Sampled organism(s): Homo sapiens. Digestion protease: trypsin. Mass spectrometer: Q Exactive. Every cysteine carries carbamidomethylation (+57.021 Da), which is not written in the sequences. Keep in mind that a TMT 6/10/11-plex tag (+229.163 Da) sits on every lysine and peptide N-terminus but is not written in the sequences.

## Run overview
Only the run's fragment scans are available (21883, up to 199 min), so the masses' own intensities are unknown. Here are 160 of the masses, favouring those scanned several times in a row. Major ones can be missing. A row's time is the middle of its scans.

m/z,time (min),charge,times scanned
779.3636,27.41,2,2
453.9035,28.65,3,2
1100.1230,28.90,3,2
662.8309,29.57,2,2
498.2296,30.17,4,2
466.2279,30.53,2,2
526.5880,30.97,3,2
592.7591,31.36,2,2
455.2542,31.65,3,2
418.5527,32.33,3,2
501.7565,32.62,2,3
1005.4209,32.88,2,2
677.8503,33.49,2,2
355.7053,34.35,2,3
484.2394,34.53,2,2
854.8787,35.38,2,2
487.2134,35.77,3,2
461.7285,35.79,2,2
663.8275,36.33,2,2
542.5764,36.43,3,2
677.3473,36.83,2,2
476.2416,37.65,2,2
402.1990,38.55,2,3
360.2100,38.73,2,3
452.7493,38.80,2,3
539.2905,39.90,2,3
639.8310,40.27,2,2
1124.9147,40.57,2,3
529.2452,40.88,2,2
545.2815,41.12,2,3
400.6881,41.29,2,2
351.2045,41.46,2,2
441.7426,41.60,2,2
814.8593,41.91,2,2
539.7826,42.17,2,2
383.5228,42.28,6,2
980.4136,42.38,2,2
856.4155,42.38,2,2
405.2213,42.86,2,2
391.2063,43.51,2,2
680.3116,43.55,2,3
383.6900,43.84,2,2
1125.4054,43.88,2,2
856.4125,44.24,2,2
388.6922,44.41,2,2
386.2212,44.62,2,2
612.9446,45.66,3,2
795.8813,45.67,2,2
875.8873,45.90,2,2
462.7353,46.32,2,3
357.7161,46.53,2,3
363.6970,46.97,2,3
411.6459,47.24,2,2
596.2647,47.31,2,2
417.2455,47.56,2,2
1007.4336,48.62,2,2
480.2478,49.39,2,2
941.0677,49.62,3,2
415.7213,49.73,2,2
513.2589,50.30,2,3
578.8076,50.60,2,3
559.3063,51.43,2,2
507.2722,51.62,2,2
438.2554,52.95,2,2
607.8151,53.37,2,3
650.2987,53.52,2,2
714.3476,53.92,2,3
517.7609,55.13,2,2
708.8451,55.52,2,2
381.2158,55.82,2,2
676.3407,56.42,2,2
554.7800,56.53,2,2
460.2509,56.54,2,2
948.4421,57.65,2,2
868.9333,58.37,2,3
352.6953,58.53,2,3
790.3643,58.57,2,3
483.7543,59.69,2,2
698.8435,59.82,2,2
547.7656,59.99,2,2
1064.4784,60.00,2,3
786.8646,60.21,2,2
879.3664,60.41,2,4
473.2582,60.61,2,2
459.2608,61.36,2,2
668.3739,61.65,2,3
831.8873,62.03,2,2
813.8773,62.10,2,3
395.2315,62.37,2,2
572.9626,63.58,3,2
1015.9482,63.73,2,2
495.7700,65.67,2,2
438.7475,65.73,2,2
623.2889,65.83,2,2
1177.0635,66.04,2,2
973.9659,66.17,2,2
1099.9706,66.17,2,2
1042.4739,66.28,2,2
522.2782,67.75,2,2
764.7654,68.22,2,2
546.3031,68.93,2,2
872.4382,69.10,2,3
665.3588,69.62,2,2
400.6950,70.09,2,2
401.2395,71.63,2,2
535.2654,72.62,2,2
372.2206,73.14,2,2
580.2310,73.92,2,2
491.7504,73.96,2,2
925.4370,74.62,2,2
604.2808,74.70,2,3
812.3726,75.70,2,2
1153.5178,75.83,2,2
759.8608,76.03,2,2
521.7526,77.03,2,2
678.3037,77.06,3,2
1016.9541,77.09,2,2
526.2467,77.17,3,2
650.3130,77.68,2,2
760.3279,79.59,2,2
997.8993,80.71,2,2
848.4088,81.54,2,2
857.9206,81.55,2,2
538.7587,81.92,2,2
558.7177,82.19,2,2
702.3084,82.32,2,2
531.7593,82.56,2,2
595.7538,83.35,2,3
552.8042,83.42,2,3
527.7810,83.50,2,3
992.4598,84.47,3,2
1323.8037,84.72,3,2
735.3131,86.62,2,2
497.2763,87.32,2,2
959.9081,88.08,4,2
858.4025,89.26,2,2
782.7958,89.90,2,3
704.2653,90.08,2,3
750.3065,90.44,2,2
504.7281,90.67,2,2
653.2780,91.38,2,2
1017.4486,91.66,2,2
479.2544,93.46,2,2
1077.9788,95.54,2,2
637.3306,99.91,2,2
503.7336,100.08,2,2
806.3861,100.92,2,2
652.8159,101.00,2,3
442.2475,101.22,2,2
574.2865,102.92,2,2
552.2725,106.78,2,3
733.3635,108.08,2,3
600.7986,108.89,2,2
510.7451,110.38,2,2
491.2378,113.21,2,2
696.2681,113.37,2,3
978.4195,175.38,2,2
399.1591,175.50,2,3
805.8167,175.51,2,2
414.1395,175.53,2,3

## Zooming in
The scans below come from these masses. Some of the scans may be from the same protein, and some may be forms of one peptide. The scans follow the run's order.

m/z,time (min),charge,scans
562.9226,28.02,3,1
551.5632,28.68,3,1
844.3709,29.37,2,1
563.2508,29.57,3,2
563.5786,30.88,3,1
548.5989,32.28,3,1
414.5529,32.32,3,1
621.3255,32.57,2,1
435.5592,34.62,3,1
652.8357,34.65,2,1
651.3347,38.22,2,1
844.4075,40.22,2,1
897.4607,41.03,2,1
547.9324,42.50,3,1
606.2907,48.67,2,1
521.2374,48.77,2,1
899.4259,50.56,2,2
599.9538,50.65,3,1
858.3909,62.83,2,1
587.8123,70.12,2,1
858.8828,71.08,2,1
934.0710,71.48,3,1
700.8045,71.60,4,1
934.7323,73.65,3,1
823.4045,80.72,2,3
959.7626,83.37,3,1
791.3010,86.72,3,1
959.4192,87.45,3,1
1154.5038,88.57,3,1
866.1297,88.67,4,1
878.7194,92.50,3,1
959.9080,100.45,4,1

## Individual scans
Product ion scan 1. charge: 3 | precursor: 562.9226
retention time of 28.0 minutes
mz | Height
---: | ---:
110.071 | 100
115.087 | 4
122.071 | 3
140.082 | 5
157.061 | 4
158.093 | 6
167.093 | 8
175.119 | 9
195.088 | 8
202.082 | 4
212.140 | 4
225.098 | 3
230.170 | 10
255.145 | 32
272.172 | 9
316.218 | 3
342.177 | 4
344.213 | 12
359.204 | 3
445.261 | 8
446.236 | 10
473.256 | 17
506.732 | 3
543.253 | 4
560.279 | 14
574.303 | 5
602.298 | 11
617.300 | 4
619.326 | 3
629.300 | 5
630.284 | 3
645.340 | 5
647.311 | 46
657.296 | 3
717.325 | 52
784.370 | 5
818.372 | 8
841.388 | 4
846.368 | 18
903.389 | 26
Best match: NEEDEGHSNSSPR (confidence 99%)
Explained peaks: 175.12: y1+, 272.17: y2+, 359.20: y3+, 446.24: y4+, 560.28: y5+, 647.31: y6+, 784.37: y7+, 841.39: y8+, 344.21: b1+, 473.26: b2+, 602.30: b3+, 717.33: b4+, 846.37: b5+, 903.39: b6+, 158.09: y1-NH3+, 255.15: y2-NH3+, 342.18: y3-NH3+, 543.25: y5-NH3+, 629.30: y6-H2O+, 630.28: y6-NH3+, 316.22: a1+, 445.26: a2+, 574.30: a3+, 818.37: a5+, 167.09: internal-GH-CO, 195.09: internal-GH, 202.08: internal-SN, 225.10: internal-HS, 110.07: H immonium, 230.17: whole tag

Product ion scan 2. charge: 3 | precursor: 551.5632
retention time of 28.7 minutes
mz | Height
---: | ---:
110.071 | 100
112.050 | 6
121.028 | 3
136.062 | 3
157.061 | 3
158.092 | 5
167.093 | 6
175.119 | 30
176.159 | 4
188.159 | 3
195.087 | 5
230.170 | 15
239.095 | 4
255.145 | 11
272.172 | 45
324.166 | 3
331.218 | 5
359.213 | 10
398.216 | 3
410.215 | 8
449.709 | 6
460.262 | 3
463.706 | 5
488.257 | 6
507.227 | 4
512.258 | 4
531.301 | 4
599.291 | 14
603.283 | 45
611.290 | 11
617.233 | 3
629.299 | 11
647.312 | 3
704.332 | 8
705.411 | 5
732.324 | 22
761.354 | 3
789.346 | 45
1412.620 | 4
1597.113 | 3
Best match: EEDEGHSNSS(+79.97)PR (confidence 90%)
Explained peaks: 175.12: y1+, 272.17: y2+, 359.21: b1+, 488.26: b2+, 603.28: b3+, 732.32: b4+, 789.35: b5+, 463.71: b6++, 507.23: b7++, 158.09: y1-NH3+, 255.15: y2-NH3+, 629.30: y6-H3PO4+, 331.22: a1+, 460.26: a2+, 704.33: a4+, 761.35: a5+, 167.09: internal-GH-CO, 195.09: internal-GH, 110.07: H immonium, 230.17: whole tag

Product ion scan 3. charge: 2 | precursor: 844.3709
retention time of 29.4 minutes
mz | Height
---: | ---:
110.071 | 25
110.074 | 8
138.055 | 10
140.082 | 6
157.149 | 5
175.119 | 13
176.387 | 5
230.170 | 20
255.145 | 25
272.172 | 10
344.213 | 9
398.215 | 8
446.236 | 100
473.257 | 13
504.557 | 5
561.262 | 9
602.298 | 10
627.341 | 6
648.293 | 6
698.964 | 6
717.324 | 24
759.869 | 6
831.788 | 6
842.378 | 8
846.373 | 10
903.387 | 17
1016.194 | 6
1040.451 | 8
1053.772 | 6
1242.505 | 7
Relative to scan 1, this peptide measures about 0.98 Da heavier. Shared peaks include scan 1's b2+, b3+, b4+, b5+, b6+, y1+, y2+ and y4+. Moved by the same mass: scan 1's y5+ to 561.26, y6+ to 648.29, y8+ to 842.38.
Best match: NEEDEGHSN(+0.98)SSPR (confidence 99%)
Explained peaks: 175.12: y1+, 272.17: y2+, 446.24: y4+, 561.26: y5+, 648.29: y6+, 842.38: y8+, 344.21: b1+, 473.26: b2+, 602.30: b3+, 717.32: b4+, 846.37: b5+, 903.39: b6+, 1040.45: b7+, 1242.51: b9+, 255.15: y2-NH3+, 110.07: H immonium, 230.17: whole tag

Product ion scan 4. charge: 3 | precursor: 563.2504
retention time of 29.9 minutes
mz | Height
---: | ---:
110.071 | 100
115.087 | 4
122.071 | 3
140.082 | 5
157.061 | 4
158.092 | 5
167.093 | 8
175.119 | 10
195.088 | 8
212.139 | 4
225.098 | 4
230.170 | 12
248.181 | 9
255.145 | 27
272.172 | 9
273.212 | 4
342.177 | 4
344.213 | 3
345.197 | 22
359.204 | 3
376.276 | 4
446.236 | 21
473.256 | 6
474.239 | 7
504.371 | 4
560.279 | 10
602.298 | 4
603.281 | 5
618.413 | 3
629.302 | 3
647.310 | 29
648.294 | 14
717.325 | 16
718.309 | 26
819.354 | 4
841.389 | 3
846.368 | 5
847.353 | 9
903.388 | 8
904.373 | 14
The same neutral mass as scan 3, at another charge. A modification may sit on another residue here, which would move the fragments between the two sites. Shared peaks include scan 3's y1+, y2+ and y4+.
Best match: N(+0.98)EEDEGHSNSSPR (confidence 95%)
Explained peaks: 175.12: y1+, 272.17: y2+, 359.20: y3+, 446.24: y4+, 560.28: y5+, 647.31: y6+, 841.39: y8+, 345.20: b1+, 474.24: b2+, 603.28: b3+, 718.31: b4+, 847.35: b5+, 904.37: b6+, 158.09: y1-NH3+, 255.15: y2-NH3+, 342.18: y3-NH3+, 629.30: y6-H2O+, 819.35: a5+, 167.09: internal-GH-CO, 195.09: internal-GH, 225.10: internal-HS, 110.07: H immonium, 230.17: whole tag

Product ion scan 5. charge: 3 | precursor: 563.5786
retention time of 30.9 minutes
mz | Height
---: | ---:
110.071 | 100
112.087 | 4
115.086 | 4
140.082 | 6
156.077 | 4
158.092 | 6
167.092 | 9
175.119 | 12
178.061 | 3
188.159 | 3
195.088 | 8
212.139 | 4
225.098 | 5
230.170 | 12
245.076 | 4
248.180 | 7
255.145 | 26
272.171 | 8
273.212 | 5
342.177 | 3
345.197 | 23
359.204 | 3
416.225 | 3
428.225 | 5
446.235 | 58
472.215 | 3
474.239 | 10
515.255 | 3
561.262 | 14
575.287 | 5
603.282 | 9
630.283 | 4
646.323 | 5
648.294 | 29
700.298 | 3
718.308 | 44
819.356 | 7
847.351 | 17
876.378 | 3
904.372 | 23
Compared with scan 4, the neutral mass is about 0.98 Da heavier. The peaks in common include that scan's b3+, b4+, b5+, b6+, y1+, y2+, y3+ and y4+. Moved by the same mass: scan 4's y5+ to 561.26, y6+ to 648.29.
Best match: N(+0.98)EEDEGHSN(+0.98)SSPR (confidence 99%)
Explained peaks: 175.12: y1+, 272.17: y2+, 359.20: y3+, 446.24: y4+, 561.26: y5+, 648.29: y6+, 345.20: b1+, 474.24: b2+, 603.28: b3+, 718.31: b4+, 847.35: b5+, 904.37: b6+, 158.09: y1-NH3+, 255.15: y2-NH3+, 342.18: y3-NH3+, 428.23: y4-H2O+, 630.28: y6-H2O+, 700.30: b4-H2O+, 575.29: a3+, 819.36: a5+, 876.38: a6+, 167.09: internal-GH-CO, 195.09: internal-GH, 225.10: internal-HS, 245.08: internal-ED, 110.07: H immonium, 112.09: R-NH3 immonium, 230.17: whole tag

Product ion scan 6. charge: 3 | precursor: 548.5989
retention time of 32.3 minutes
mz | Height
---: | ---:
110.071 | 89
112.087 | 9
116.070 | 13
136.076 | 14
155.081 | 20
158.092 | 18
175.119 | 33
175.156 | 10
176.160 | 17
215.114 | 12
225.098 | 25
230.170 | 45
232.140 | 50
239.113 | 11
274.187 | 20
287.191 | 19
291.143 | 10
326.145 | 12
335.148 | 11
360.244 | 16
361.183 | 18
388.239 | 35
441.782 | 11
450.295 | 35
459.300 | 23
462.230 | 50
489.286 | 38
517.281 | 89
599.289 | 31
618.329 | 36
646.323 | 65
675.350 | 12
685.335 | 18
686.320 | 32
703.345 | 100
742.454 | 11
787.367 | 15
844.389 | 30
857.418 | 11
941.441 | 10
Best match: GTEEGPGTSHTEGR (confidence 99%)
Explained peaks: 175.12: y1+, 232.14: y2+, 361.18: y3+, 462.23: y4+, 599.29: y5+, 686.32: y6+, 787.37: y7+, 844.39: y8+, 941.44: y9+, 287.19: b1+, 388.24: b2+, 517.28: b3+, 646.32: b4+, 703.35: b5+, 857.42: b7+, 158.09: y1-NH3+, 215.11: y2-NH3+, 291.14: y5-H2O++, 335.15: y6-NH3++, 685.34: b5-H2O+, 360.24: a2+, 489.29: a3+, 618.33: a4+, 675.35: a5+, 155.08: internal-GP, 225.10: internal-SH, 239.11: internal-HT, 326.15: internal-TSH, 110.07: H immonium, 112.09: R-NH3 immonium, 230.17: whole tag

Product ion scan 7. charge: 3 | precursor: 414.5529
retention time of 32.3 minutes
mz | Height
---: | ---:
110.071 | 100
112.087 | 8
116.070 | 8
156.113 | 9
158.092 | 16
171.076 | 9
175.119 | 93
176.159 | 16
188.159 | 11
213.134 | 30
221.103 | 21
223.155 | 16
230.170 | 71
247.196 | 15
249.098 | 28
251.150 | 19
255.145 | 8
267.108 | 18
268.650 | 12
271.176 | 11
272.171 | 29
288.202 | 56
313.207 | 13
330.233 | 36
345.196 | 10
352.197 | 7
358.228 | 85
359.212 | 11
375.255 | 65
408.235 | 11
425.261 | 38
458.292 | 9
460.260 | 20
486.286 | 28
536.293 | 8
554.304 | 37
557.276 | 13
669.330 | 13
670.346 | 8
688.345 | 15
Best match: QQSN(+0.98)EHLR (confidence 99%)
Explained peaks: 175.12: y1+, 288.20: y2+, 425.26: y3+, 213.13: y3++, 554.30: y4+, 669.33: y5+, 358.23: b1+, 486.29: b2+, 688.35: b4+, 158.09: y1-NH3+, 271.18: y2-NH3+, 408.24: y3-NH3+, 536.29: y4-H2O+, 268.65: y4-H2O++, 330.23: a1+, 458.29: a2+, 223.16: internal-HL-CO, 249.10: internal-EH-H2O, 251.15: internal-HL, 267.11: internal-EH, 110.07: H immonium, 112.09: R-NH3 immonium, 230.17: whole tag

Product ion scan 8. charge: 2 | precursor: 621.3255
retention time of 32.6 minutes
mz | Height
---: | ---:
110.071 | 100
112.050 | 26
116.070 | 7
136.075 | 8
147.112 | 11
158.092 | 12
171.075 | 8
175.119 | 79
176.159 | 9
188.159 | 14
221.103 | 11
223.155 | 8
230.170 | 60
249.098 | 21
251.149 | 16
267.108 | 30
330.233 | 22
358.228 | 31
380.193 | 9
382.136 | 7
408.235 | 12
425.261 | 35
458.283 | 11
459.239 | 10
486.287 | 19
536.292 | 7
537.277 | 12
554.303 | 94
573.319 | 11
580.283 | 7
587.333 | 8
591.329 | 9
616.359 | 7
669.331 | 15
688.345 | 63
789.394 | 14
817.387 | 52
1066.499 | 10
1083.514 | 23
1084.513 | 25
Same neutral mass as scan 7, in a different charge state and at about the same time. Shared peaks include scan 7's b1+, b2+, b4+, y1+, y3+, y4+ and y5+.
Best match: QQSN(+0.98)EHLR (confidence 99%)
Explained peaks: 175.12: y1+, 425.26: y3+, 554.30: y4+, 669.33: y5+, 358.23: b1+, 486.29: b2+, 573.32: b3+, 688.35: b4+, 817.39: b5+, 158.09: y1-NH3+, 408.24: y3-NH3+, 536.29: y4-H2O+, 537.28: y4-NH3+, 330.23: a1+, 789.39: a5+, 223.16: internal-HL-CO, 249.10: internal-EH-H2O, 251.15: internal-HL, 267.11: internal-EH, 380.19: internal-EHL, 382.14: internal-N(+0.98)EH, 110.07: H immonium, 230.17: whole tag

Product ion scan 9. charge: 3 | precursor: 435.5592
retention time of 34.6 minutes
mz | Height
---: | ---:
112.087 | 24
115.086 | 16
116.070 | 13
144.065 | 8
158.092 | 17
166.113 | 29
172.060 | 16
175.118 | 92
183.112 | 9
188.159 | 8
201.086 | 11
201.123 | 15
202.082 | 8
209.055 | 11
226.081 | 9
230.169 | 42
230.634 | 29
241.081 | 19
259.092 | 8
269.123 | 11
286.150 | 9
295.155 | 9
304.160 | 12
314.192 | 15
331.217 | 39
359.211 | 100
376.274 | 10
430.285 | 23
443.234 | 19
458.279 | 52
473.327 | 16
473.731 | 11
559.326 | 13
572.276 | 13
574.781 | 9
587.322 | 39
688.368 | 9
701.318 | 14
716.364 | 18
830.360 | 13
Best match: EVEEEERR (confidence 99%)
Explained peaks: 175.12: y1+, 331.22: y2+, 166.11: y2++, 230.63: y3++, 295.16: y4++, 473.73: y7++, 359.21: b1+, 458.28: b2+, 587.32: b3+, 716.36: b4+, 158.09: y1-NH3+, 314.19: y2-NH3+, 443.23: y3-NH3+, 572.28: y4-NH3+, 286.15: y4-H2O++, 701.32: y5-NH3+, 830.36: y6-NH3+, 430.29: a2+, 559.33: a3+, 688.37: a4+, 241.08: internal-EE-H2O, 259.09: internal-EE, 112.09: R-NH3 immonium, 230.17: whole tag

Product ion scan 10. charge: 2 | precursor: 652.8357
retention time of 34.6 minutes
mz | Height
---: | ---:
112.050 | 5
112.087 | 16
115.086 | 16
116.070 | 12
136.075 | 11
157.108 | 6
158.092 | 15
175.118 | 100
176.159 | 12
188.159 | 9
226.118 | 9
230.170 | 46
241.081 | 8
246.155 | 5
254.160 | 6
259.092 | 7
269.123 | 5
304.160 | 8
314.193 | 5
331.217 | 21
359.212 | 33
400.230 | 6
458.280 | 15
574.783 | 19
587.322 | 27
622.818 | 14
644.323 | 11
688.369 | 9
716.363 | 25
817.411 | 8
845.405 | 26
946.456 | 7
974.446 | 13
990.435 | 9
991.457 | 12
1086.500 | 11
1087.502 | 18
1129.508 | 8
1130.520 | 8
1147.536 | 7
The same neutral mass as scan 9, in a different charge state and at about the same time. The peaks in common include that scan's b1+, b2+, b3+, b4+, y1+ and y2+.
Best match: EVEEEERR (confidence 99%)
Explained peaks: 175.12: y1+, 331.22: y2+, 946.46: y7+, 359.21: b1+, 458.28: b2+, 587.32: b3+, 716.36: b4+, 845.41: b5+, 974.45: b6+, 157.11: y1-H2O+, 158.09: y1-NH3+, 314.19: y2-NH3+, 688.37: a4+, 817.41: a5+, 644.32: p-NH3++, 241.08: internal-EE-H2O, 259.09: internal-EE, 112.09: R-NH3 immonium, 230.17: whole tag

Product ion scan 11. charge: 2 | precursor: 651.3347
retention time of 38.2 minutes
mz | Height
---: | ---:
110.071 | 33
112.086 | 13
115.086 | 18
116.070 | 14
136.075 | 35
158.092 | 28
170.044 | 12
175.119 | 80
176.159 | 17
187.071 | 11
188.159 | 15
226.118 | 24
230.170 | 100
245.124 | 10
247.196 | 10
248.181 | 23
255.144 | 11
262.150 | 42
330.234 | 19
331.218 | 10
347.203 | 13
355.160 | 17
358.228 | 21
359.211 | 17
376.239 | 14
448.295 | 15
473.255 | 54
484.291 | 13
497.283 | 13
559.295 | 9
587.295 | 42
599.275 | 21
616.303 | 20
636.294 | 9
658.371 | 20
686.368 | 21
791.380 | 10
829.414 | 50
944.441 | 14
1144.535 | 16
Best match: QN(+0.98)NVPQESR (confidence 99%)
Explained peaks: 175.12: y1+, 262.15: y2+, 616.30: y5+, 829.41: y7+, 944.44: y8+, 358.23: b1+, 473.26: b2+, 587.30: b3+, 686.37: b4+, 158.09: y1-NH3+, 245.12: y2-NH3+, 599.28: y5-NH3+, 330.23: a1+, 658.37: a4+, 226.12: internal-PQ, 355.16: internal-PQE, 112.09: R-NH3 immonium, 230.17: whole tag

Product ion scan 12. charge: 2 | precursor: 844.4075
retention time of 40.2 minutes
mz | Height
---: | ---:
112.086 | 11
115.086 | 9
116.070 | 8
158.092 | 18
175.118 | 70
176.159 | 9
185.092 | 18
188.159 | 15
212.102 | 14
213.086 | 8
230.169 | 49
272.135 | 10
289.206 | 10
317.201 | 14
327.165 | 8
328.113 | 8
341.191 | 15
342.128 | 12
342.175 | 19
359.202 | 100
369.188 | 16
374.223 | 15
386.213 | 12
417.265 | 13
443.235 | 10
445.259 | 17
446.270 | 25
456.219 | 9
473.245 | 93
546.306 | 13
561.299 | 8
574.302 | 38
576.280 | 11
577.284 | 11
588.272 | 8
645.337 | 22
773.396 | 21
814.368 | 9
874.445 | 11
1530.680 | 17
Best match: SGAEAQTPEDSPNR (confidence 99%)
Explained peaks: 175.12: y1+, 386.21: y3+, 473.25: y4+, 588.27: y5+, 814.37: y7+, 317.20: b1+, 374.22: b2+, 445.26: b3+, 574.30: b4+, 645.34: b5+, 773.40: b6+, 874.45: b7+, 158.09: y1-NH3+, 272.14: y2-NH3+, 369.19: y3-NH3+, 456.22: y4-NH3+, 289.21: a1+, 417.27: a3+, 546.31: a4+, 185.09: internal-SP, 212.10: internal-PN, 327.17: internal-QTP, 342.13: internal-PED, 112.09: R-NH3 immonium, 230.17: whole tag

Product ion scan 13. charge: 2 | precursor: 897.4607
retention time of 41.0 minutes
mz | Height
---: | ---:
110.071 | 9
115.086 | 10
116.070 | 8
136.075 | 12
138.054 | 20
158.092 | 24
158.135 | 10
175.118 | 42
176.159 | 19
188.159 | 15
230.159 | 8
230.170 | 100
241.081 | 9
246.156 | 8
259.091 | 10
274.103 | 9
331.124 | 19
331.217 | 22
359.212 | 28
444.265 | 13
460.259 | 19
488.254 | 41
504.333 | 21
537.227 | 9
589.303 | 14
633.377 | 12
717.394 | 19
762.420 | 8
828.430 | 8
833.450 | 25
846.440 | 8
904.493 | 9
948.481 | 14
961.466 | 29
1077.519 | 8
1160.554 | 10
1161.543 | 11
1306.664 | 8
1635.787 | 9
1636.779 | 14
Best match: no confident match

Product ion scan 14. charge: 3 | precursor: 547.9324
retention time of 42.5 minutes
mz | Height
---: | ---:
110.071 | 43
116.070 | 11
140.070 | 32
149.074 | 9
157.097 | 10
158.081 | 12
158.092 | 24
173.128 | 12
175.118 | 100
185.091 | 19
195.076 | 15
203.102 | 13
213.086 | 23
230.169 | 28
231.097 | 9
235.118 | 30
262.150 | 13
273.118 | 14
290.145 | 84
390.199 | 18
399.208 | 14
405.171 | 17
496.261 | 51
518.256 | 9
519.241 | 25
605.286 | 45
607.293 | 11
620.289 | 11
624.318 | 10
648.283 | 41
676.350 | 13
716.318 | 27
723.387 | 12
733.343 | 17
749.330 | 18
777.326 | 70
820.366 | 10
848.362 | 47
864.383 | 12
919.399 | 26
Best match: CEEEAAVQPHSR (confidence 99%)
Explained peaks: 175.12: y1+, 262.15: y2+, 399.21: y3+, 496.26: y4+, 624.32: y5+, 723.39: y6+, 390.20: b1+, 519.24: b2+, 648.28: b3+, 777.33: b4+, 848.36: b5+, 919.40: b6+, 158.09: y1-NH3+, 607.29: y5-NH3+, 620.29: a3+, 749.33: a4+, 820.37: a5+, 235.12: internal-PH, 110.07: H immonium, 230.17: whole tag

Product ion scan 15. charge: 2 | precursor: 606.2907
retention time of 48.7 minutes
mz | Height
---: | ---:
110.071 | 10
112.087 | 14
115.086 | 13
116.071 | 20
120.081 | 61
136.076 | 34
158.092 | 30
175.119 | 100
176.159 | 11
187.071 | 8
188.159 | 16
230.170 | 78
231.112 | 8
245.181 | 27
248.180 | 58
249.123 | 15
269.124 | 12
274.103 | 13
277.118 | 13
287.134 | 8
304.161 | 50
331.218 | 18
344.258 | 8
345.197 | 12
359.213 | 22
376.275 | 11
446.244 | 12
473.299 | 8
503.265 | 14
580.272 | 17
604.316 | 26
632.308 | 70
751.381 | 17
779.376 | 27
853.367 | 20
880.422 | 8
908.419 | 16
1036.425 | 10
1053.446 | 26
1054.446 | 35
Best match: ESGEFEER (confidence 99%)
Explained peaks: 175.12: y1+, 304.16: y2+, 580.27: y4+, 853.37: y7+, 359.21: b1+, 446.24: b2+, 503.27: b3+, 632.31: b4+, 779.38: b5+, 908.42: b6+, 158.09: y1-NH3+, 287.13: y2-NH3+, 331.22: a1+, 604.32: a4+, 751.38: a5+, 880.42: a6+, 187.07: internal-GE, 249.12: internal-EF-CO, 274.10: internal-SGE, 277.12: internal-EF, 112.09: R-NH3 immonium, 120.08: F immonium, 230.17: whole tag

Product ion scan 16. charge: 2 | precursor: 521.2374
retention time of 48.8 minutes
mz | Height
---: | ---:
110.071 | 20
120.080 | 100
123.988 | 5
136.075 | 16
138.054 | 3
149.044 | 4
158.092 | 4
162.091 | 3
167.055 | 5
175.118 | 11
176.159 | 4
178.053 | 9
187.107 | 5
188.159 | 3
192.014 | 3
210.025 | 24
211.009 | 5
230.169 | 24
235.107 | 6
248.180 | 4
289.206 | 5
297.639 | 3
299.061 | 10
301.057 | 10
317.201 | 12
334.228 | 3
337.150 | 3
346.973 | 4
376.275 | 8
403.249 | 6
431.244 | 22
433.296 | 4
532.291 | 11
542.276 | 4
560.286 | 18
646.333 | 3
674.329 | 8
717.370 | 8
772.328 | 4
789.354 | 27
Best match: SNENDFS (confidence 95%)
Explained peaks: 317.20: b1+, 431.24: b2+, 560.29: b3+, 674.33: b4+, 789.35: b5+, 235.11: y2-H2O+, 542.28: b3-H2O+, 772.33: b5-NH3+, 289.21: a1+, 403.25: a2+, 532.29: a3+, 646.33: a4+, 120.08: F immonium, 230.17: whole tag

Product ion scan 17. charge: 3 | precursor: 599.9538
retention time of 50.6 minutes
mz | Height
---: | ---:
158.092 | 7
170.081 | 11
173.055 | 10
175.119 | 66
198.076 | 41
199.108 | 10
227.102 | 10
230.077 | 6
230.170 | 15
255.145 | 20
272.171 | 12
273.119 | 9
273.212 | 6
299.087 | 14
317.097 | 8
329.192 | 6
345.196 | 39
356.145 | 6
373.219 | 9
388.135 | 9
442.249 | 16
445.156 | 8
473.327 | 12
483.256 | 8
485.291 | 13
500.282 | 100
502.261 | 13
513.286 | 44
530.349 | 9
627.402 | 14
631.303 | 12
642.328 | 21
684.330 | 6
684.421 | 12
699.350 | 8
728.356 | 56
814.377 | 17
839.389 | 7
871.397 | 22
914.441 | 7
Best match: DPAEGDGAQPEETPR (confidence 99%)
Explained peaks: 175.12: y1+, 272.17: y2+, 373.22: y3+, 502.26: y4+, 631.30: y5+, 728.36: y6+, 345.20: b1+, 442.25: b2+, 513.29: b3+, 642.33: b4+, 699.35: b5+, 814.38: b6+, 871.40: b7+, 158.09: y1-NH3+, 255.15: y2-NH3+, 839.39: y7-NH3+, 485.29: a3+, 173.06: internal-GD, 199.11: internal-TP, 227.10: internal-PE, 230.08: internal-GDG, 356.15: internal-PEE, 230.17: whole tag

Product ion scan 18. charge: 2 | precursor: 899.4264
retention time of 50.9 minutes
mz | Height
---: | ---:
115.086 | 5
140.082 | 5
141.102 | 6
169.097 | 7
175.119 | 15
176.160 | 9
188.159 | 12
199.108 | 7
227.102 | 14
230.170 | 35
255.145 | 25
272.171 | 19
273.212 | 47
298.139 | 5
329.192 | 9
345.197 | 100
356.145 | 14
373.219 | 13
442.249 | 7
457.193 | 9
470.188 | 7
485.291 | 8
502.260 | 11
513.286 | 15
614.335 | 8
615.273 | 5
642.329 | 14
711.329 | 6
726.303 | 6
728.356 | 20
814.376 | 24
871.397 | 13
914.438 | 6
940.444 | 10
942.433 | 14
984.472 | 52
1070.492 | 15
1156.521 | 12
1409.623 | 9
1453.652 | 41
Same neutral mass as scan 17, in a different charge state and at about the same time. The peaks in common include scan 17's b4+, b6+, b7+, y1+, y2+, y3+, y4+ and y6+.
Best match: DPAEGDGAQPEETPR (confidence 99%)
Explained peaks: 175.12: y1+, 272.17: y2+, 373.22: y3+, 502.26: y4+, 728.36: y6+, 984.47: y9+, 1156.52: y11+, 1453.65: y14+, 345.20: b1+, 442.25: b2+, 513.29: b3+, 642.33: b4+, 814.38: b6+, 871.40: b7+, 942.43: b8+, 1070.49: b9+, 255.15: y2-NH3+, 711.33: y6-NH3+, 485.29: a3+, 614.34: a4+, 914.44: a8+, 141.10: internal-PA-CO, 169.10: internal-PA, 199.11: internal-TP, 227.10: internal-PE, 298.14: internal-PAE, 356.15: internal-PEE, 457.19: internal-PEET, 470.19: internal-PAEGD, 230.17: whole tag

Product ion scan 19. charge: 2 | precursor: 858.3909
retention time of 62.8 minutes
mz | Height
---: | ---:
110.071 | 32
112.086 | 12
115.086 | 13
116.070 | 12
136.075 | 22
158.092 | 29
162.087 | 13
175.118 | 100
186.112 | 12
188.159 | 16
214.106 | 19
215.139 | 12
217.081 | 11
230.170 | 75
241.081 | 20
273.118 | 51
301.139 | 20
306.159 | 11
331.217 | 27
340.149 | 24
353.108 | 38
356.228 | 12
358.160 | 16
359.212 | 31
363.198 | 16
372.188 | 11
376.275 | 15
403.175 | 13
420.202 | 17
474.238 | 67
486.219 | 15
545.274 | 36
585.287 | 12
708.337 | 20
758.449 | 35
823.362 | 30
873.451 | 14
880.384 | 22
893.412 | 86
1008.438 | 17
Best match: EDAYDGVTSENMR (confidence 99%)
Explained peaks: 175.12: y1+, 306.16: y2+, 420.20: y3+, 893.41: y8+, 1008.44: y9+, 359.21: b1+, 474.24: b2+, 545.27: b3+, 708.34: b4+, 823.36: b5+, 880.38: b6+, 158.09: y1-NH3+, 403.18: y3-NH3+, 331.22: a1+, 217.08: internal-SE, 112.09: R-NH3 immonium, 136.08: Y immonium, 230.17: whole tag

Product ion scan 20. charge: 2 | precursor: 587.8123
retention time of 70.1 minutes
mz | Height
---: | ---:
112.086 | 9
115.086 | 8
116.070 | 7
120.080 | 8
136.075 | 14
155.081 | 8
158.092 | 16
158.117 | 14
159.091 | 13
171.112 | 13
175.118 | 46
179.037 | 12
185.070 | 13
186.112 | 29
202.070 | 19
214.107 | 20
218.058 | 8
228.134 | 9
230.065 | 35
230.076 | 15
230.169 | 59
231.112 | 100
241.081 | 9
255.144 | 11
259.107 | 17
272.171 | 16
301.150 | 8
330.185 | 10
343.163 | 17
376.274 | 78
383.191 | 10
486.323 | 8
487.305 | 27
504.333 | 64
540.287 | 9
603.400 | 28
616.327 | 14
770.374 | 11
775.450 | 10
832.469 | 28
Best match: no peptide assigned

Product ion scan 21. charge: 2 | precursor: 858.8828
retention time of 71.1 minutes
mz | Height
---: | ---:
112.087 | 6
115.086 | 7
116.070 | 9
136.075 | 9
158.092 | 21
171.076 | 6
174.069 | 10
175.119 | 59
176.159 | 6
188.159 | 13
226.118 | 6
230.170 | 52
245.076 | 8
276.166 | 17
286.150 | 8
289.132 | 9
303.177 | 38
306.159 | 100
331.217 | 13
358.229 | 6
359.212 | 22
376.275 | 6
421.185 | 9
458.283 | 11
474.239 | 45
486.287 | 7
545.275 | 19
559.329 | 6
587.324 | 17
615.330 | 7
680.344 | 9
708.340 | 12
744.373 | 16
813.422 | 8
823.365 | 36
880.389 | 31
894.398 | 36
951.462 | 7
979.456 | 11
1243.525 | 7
Against scan 19, this peptide measures about 0.98 Da heavier. The peaks in common include scan 19's b1+, b2+, b3+, b4+, b5+, b6+, y1+ and y2+. Shifted by that mass: scan 19's y3+ to 421.19, y8+ to 894.40.
Best match: EDAYDGVTSEN(+0.98)MR (confidence 99%)
Explained peaks: 175.12: y1+, 306.16: y2+, 421.19: y3+, 894.40: y8+, 1243.53: y11+, 359.21: b1+, 474.24: b2+, 545.28: b3+, 708.34: b4+, 823.37: b5+, 880.39: b6+, 979.46: b7+, 158.09: y1-NH3+, 289.13: y2-NH3+, 331.22: a1+, 680.34: a4+, 951.46: a7+, 245.08: internal-EN(+0.98), 112.09: R-NH3 immonium, 136.08: Y immonium, 230.17: whole tag

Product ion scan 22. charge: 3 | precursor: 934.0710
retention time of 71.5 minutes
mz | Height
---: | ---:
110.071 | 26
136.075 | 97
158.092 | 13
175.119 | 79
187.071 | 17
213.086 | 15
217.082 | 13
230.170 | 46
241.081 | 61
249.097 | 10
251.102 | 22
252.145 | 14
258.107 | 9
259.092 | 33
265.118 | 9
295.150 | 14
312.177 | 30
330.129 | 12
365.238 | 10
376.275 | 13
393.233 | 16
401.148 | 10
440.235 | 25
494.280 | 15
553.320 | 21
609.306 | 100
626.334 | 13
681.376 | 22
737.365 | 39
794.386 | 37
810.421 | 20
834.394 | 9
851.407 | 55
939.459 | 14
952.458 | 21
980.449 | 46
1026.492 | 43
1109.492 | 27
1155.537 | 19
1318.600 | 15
Best match: YTDQGGEEEEDYESEEQLQHR (confidence 99%)
Explained peaks: 175.12: y1+, 312.18: y2+, 440.24: y3+, 553.32: y4+, 681.38: y5+, 810.42: y6+, 939.46: y7+, 1026.49: y8+, 1155.54: y9+, 1318.60: y10+, 393.23: b1+, 494.28: b2+, 609.31: b3+, 737.37: b4+, 794.39: b5+, 851.41: b6+, 980.45: b7+, 1109.49: b8+, 158.09: y1-NH3+, 295.15: y2-NH3+, 365.24: a1+, 952.46: a7+, 187.07: internal-GE, 217.08: internal-TD, 241.08: internal-EE-H2O, 258.11: internal-EQ, 259.09: internal-EE, 110.07: H immonium, 136.08: Y immonium, 230.17: whole tag

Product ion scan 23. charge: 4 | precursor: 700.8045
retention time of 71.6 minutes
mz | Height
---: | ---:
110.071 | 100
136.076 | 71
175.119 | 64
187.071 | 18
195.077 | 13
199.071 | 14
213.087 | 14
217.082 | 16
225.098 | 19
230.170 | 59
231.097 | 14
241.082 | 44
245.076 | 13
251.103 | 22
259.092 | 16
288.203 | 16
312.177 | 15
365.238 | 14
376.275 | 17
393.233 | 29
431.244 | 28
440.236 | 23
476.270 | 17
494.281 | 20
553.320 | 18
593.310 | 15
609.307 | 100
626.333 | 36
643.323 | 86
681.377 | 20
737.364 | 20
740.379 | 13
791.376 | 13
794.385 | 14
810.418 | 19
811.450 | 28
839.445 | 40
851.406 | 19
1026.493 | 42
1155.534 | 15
The same neutral mass as scan 22, in a different charge state and at about the same time. The peaks in common include that scan's y1+, y2+, y3+, y4+, y5+, y6+, y8+ and y9+.
Best match: YTDQGGEEEEDYESEEQLQHR (confidence 99%)
Explained peaks: 175.12: y1+, 312.18: y2+, 440.24: y3+, 553.32: y4+, 681.38: y5+, 810.42: y6+, 1026.49: y8+, 1155.53: y9+, 393.23: b1+, 494.28: b2+, 609.31: b3+, 737.36: b4+, 794.39: b5+, 851.41: b6+, 476.27: b2-H2O+, 365.24: a1+, 187.07: internal-GE, 199.07: internal-TD-H2O, 217.08: internal-TD, 231.10: internal-EE-CO, 241.08: internal-EE-H2O, 245.08: internal-ED, 259.09: internal-EE, 110.07: H immonium, 136.08: Y immonium, 230.17: whole tag

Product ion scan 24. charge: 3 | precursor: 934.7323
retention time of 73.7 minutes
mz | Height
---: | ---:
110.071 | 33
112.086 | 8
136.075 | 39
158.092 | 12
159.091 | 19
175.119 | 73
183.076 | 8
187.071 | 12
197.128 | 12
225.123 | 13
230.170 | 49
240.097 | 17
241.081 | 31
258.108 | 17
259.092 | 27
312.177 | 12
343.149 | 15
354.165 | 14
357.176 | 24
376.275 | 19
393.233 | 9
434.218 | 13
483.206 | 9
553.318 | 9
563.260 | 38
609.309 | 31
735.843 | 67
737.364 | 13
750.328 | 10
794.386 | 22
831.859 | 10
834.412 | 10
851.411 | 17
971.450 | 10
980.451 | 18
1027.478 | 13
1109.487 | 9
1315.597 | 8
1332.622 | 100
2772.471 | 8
Best match: YTDQGGEEEEDYESEEQ(+0.98)LQHR as its M+1 isotope (confidence 85%)
Explained peaks: 175.12: y1+, 312.18: y2+, 553.32: y4+, 1027.48: y8+, 393.23: b1+, 609.31: b3+, 737.36: b4+, 794.39: b5+, 851.41: b6+, 980.45: b7+, 1109.49: b8+, 158.09: y1-NH3+, 110.07: H immonium, 112.09: R-NH3 immonium, 136.08: Y immonium, 230.17: whole tag

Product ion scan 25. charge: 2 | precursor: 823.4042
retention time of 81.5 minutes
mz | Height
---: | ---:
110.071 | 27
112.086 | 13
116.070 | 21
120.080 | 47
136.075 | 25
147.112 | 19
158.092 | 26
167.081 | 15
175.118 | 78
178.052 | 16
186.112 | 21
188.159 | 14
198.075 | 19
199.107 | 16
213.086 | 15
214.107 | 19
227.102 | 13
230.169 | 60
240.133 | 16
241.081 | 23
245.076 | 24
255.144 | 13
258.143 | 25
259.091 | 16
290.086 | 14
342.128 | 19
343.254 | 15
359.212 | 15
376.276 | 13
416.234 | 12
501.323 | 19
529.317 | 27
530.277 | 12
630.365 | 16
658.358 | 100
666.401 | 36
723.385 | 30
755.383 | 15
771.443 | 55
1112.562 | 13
Best match: unknown

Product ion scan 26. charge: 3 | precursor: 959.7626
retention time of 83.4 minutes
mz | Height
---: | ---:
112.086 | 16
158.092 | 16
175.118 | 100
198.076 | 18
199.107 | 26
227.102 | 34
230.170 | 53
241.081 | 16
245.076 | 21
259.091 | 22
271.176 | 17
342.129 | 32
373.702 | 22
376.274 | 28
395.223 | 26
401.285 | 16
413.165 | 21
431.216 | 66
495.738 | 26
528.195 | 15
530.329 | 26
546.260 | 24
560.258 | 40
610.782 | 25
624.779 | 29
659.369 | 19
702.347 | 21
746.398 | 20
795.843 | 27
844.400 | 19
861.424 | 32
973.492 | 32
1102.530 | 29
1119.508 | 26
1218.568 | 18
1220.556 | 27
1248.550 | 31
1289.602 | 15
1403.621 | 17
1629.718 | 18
Best match: SRTGDDEEEPEDADENAEEELLR (confidence 99%)
Explained peaks: 175.12: y1+, 401.29: y3+, 530.33: y4+, 659.37: y5+, 973.49: y8+, 1102.53: y9+, 1403.62: y12+, 1629.72: y14+, 746.40: b5+, 373.70: b5++, 861.42: b6+, 431.22: b6++, 495.74: b7++, 1119.51: b8+, 560.26: b8++, 1248.55: b9+, 624.78: b9++, 158.09: y1-NH3+, 271.18: y2-NH3+, 844.40: b6-NH3+, 1220.56: a9+, 199.11: internal-EP-CO, 227.10: internal-EP, 241.08: internal-EE-H2O, 245.08: internal-DE, 259.09: internal-EE, 342.13: internal-PED, 413.17: internal-PEDA, 528.20: internal-PEDAD, 112.09: R-NH3 immonium, 230.17: whole tag

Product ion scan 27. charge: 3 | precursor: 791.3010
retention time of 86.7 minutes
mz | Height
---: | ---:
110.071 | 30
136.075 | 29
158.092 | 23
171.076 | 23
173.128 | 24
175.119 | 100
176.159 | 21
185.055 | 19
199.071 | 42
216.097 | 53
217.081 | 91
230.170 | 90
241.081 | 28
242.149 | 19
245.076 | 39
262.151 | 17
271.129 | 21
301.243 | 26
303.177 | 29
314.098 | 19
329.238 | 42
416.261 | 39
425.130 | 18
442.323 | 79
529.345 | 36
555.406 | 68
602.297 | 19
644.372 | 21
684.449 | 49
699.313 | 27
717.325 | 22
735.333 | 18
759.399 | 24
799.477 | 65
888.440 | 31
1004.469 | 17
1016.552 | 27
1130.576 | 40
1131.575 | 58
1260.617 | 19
Best match: TSS(+79.97)DDES(+79.97)EEDEDDLLQR (confidence 40%); else TS(+79.97)SDDES(+79.97)EEDEDDLLQR (confidence 40%); else T(+79.97)SSDDES(+79.97)EEDEDDLLQR (confidence 15%)
Too few site-determining ions to place the modification firmly.
Explained peaks, assuming the first: 175.12: y1+, 303.18: y2+, 416.26: y3+, 529.35: y4+, 644.37: y5+, 759.40: y6+, 888.44: y7+, 158.09: y1-NH3+, 602.30: b4-H3PO4+, 717.33: b5-H3PO4+, 230.17: whole tag

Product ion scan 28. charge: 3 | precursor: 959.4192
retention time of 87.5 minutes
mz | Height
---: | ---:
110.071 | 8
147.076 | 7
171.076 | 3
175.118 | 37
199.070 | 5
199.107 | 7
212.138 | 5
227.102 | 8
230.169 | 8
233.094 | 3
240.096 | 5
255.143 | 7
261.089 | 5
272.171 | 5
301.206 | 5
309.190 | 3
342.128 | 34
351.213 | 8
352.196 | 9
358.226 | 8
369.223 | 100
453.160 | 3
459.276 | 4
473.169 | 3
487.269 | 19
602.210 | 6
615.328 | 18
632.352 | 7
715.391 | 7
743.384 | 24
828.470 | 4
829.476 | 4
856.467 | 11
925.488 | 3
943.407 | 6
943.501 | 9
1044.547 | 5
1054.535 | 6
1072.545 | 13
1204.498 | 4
Best match: AGEQQLSEPEDMEMEAGDTDDPPR (confidence 99%)
Explained peaks: 175.12: y1+, 272.17: y2+, 369.22: y3+, 943.41: y9+, 301.21: b1+, 358.23: b2+, 487.27: b3+, 615.33: b4+, 743.38: b5+, 856.47: b6+, 943.50: b7+, 1072.55: b8+, 255.14: y2-NH3+, 351.21: y3-H2O+, 352.20: y3-NH3+, 925.49: b7-H2O+, 1054.54: b8-H2O+, 459.28: a3+, 715.39: a5+, 828.47: a6+, 1044.55: a8+, 199.11: internal-EP-CO, 227.10: internal-EP, 233.09: internal-ME-CO, 261.09: internal-ME, 342.13: internal-PED, 473.17: internal-PEDM, 602.21: internal-PEDME, 230.17: whole tag, 829.48: a6+ M+1

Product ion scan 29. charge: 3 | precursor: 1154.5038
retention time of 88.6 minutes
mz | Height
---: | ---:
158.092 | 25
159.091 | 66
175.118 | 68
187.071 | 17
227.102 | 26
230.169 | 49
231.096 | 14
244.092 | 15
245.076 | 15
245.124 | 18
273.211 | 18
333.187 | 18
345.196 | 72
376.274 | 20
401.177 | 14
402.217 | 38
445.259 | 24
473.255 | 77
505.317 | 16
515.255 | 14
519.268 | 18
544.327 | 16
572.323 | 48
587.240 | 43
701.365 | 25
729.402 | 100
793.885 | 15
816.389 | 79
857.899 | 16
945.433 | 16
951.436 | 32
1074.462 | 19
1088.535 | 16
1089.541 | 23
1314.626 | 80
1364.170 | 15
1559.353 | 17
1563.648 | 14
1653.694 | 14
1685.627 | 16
Best match: DGAVEDEEGEGEDGEERDPETEEPLWASR (confidence 99%)
Explained peaks: 175.12: y1+, 333.19: y3+, 519.27: y4+, 729.40: y6+, 1088.54: y9+, 1314.63: y11+, 857.90: y14++, 345.20: b1+, 402.22: b2+, 473.26: b3+, 572.32: b4+, 701.37: b5+, 816.39: b6+, 945.43: b7+, 158.09: y1-NH3+, 245.12: y2-NH3+, 445.26: a3+, 544.33: a4+, 187.07: internal-EG, 227.10: internal-PE, 231.10: internal-ET, 244.09: internal-GEG, 245.08: internal-ED, 401.18: internal-ERD, 159.09: W immonium, 230.17: whole tag

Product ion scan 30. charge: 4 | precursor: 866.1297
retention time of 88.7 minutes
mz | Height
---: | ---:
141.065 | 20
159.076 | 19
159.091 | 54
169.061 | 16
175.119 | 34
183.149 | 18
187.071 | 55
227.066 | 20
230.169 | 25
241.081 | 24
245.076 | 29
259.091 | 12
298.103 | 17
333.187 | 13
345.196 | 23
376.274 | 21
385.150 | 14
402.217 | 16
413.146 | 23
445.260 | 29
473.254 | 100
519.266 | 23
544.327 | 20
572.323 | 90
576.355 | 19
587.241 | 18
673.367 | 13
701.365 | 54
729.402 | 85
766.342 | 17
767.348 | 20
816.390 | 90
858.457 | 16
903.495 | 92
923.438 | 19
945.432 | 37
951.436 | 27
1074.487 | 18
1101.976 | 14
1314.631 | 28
Same neutral mass as scan 29, at another charge and at about the same time. Recurring here: that scan's b5+, b6+, b7+, y1+, y3+, y4+, y6+ and y11+.
Best match: DGAVEDEEGEGEDGEERDPETEEPLWASR (confidence 99%)
Explained peaks: 175.12: y1+, 333.19: y3+, 519.27: y4+, 729.40: y6+, 1314.63: y11+, 345.20: b1+, 402.22: b2+, 473.25: b3+, 572.32: b4+, 701.37: b5+, 816.39: b6+, 945.43: b7+, 445.26: a3+, 544.33: a4+, 673.37: a5+, 141.07: internal-AS-H2O, 159.08: internal-AS, 169.06: internal-EG-H2O, 187.07: internal-EG, 227.07: internal-ED-H2O, 241.08: internal-EE-H2O, 245.08: internal-ED, 259.09: internal-EE, 159.09: W immonium, 230.17: whole tag

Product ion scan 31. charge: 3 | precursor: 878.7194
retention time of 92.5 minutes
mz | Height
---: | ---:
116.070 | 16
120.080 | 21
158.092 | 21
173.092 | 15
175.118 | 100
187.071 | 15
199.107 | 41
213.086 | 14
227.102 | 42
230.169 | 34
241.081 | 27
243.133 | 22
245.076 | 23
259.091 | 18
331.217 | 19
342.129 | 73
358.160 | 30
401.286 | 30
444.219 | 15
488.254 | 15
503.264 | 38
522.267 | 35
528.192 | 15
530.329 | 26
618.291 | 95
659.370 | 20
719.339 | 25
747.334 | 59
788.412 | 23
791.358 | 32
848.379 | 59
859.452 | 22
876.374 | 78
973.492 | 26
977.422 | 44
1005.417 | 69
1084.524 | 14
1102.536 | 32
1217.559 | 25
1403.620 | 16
Relative to scan 26, the neutral mass is about 243.13 Da lighter. Recurring here: scan 26's y1+, y3+, y4+, y5+, y8+, y9+ and y12+. Moved by the same mass: that scan's b5+ to 503.26 (b3+ here), b6+ to 618.29 (b4+ here), b8+ to 876.37 (b6+ here), b9+ to 1005.42 (b7+ here).
Best match: TGDDEEEPEDADENAEEELLR (confidence 99%)
Explained peaks: 175.12: y1+, 401.29: y3+, 530.33: y4+, 659.37: y5+, 788.41: y6+, 859.45: y7+, 973.49: y8+, 1102.54: y9+, 1217.56: y10+, 1403.62: y12+, 331.22: b1+, 503.26: b3+, 618.29: b4+, 747.33: b5+, 876.37: b6+, 1005.42: b7+, 158.09: y1-NH3+, 1084.52: y9-H2O+, 719.34: a5+, 848.38: a6+, 977.42: a7+, 187.07: internal-DA, 199.11: internal-EP-CO, 227.10: internal-EP, 241.08: internal-EE-H2O, 243.13: internal-EL, 245.08: internal-DE, 259.09: internal-EE, 342.13: internal-PED, 528.19: internal-PEDAD, 230.17: whole tag

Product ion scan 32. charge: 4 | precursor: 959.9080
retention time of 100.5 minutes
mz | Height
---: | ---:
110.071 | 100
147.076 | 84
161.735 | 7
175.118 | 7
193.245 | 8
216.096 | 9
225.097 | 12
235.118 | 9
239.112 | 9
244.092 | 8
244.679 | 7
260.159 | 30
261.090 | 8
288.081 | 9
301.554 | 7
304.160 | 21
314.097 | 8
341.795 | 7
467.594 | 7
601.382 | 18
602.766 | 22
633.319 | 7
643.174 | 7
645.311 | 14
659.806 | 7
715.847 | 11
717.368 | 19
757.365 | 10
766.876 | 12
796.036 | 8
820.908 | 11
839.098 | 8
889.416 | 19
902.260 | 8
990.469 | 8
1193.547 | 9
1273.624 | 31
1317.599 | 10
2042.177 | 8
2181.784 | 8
Best match: TRDDGDEEGLLT(+79.97)HSEEELEHSQDTDADDGALQ (confidence 35%); else TRDDGDEEGLLTHSEEELEHS(+79.97)QDTDADDGALQ (confidence 10%); else TRDDGDEEGLLTHS(+79.97)EEELEHSQDTDADDGALQ (confidence 10%); else TRDDGDEEGLLTHSEEELEHSQDT(+79.97)DADDGALQ (confidence 5%)
Too few site-determining ions to place the modification firmly.
Explained peaks, assuming the first: 147.08: y1+, 260.16: y2+, 717.37: b4+, 889.42: b6+, 602.77: b9++, 1317.60: b10+, 715.85: b11++, 757.37: b5-NH3+, 216.10: internal-SQ, 225.10: internal-HS, 244.09: internal-QD, 288.08: internal-DDG, 110.07: H immonium

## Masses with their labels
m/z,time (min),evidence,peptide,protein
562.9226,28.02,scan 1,NEEDEGHSNSSPR,HNRNPD
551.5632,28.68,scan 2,EEDEGHSNSS(+79.97)PR,HNRNPD
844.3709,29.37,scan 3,NEEDEGHSN(+0.98)SSPR,HNRNPD
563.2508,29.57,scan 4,N(+0.98)EEDEGHSNSSPR,HNRNPD
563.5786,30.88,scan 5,N(+0.98)EEDEGHSN(+0.98)SSPR,HNRNPD
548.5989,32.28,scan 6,GTEEGPGTSHTEGR,TJAP1
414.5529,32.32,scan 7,QQSN(+0.98)EHLR,ACTN4
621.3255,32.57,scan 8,QQSN(+0.98)EHLR,ACTN4
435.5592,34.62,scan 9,EVEEEERR,LIMCH1
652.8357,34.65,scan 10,EVEEEERR,LIMCH1
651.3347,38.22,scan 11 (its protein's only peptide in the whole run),QN(+0.98)NVPQESR,MED23 (rests on one peptide)
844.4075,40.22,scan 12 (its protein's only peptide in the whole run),SGAEAQTPEDSPNR,TGOLN2 (rests on one peptide)
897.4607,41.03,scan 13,no label,-
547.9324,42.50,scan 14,CEEEAAVQPHSR,LIMCH1
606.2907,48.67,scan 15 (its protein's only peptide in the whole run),ESGEFEER,TEP1 (rests on one peptide)
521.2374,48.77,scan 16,SNENDFS,THUMPD1
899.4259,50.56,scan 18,DPAEGDGAQPEETPR,GANAB
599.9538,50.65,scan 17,DPAEGDGAQPEETPR,GANAB
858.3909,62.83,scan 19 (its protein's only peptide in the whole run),EDAYDGVTSENMR,TMEM106B (rests on one peptide)
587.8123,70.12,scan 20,no label,-
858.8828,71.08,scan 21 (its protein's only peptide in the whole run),EDAYDGVTSEN(+0.98)MR,TMEM106B (rests on one peptide)
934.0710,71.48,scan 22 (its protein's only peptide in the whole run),YTDQGGEEEEDYESEEQLQHR,COQ9 (rests on one peptide)
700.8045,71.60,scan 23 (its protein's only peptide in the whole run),YTDQGGEEEEDYESEEQLQHR,COQ9 (rests on one peptide)
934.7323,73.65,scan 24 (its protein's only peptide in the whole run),YTDQGGEEEEDYESEEQ(+0.98)LQHR as its M+1 isotope,COQ9 (rests on one peptide)
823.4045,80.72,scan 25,no label,-
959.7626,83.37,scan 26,SRTGDDEEEPEDADENAEEELLR,GTPBP6
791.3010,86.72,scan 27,TSS(+79.97)DDES(+79.97)EEDEDDLLQR (site uncertain),UTP18
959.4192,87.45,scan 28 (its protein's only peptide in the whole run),AGEQQLSEPEDMEMEAGDTDDPPR,USP7 (rests on one peptide)
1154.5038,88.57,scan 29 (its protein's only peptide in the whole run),DGAVEDEEGEGEDGEERDPETEEPLWASR,LEMD3 (rests on one peptide)
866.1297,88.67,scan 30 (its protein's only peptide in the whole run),DGAVEDEEGEGEDGEERDPETEEPLWASR,LEMD3 (rests on one peptide)
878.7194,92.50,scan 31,TGDDEEEPEDADENAEEELLR,GTPBP6
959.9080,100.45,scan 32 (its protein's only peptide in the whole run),TRDDGDEEGLLT(+79.97)HSEEELEHSQDTDADDGALQ (only a guess),"RALY, if the peptide is right (rests on one peptide)"

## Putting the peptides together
- Scans 1, 2, 3, 4 and 5: 2 peptides of Heterogeneous nuclear ribonucleoprotein D0 (HNRNPD, Q14103). These scans cover residues 73-85 of its 355 residues.
- Scans 9, 10 and 14: 2 peptides of LIM and calponin homology domains-containing protein 1 (LIMCH1, Q9UPQ0). These scans cover residues 333-344 and 809-816 of its 1083 residues.
- Scans 26 and 31: 2 peptides of Putative GTP-binding protein 6 (GTPBP6, O43824). These scans cover residues 64-86 of its 516 residues.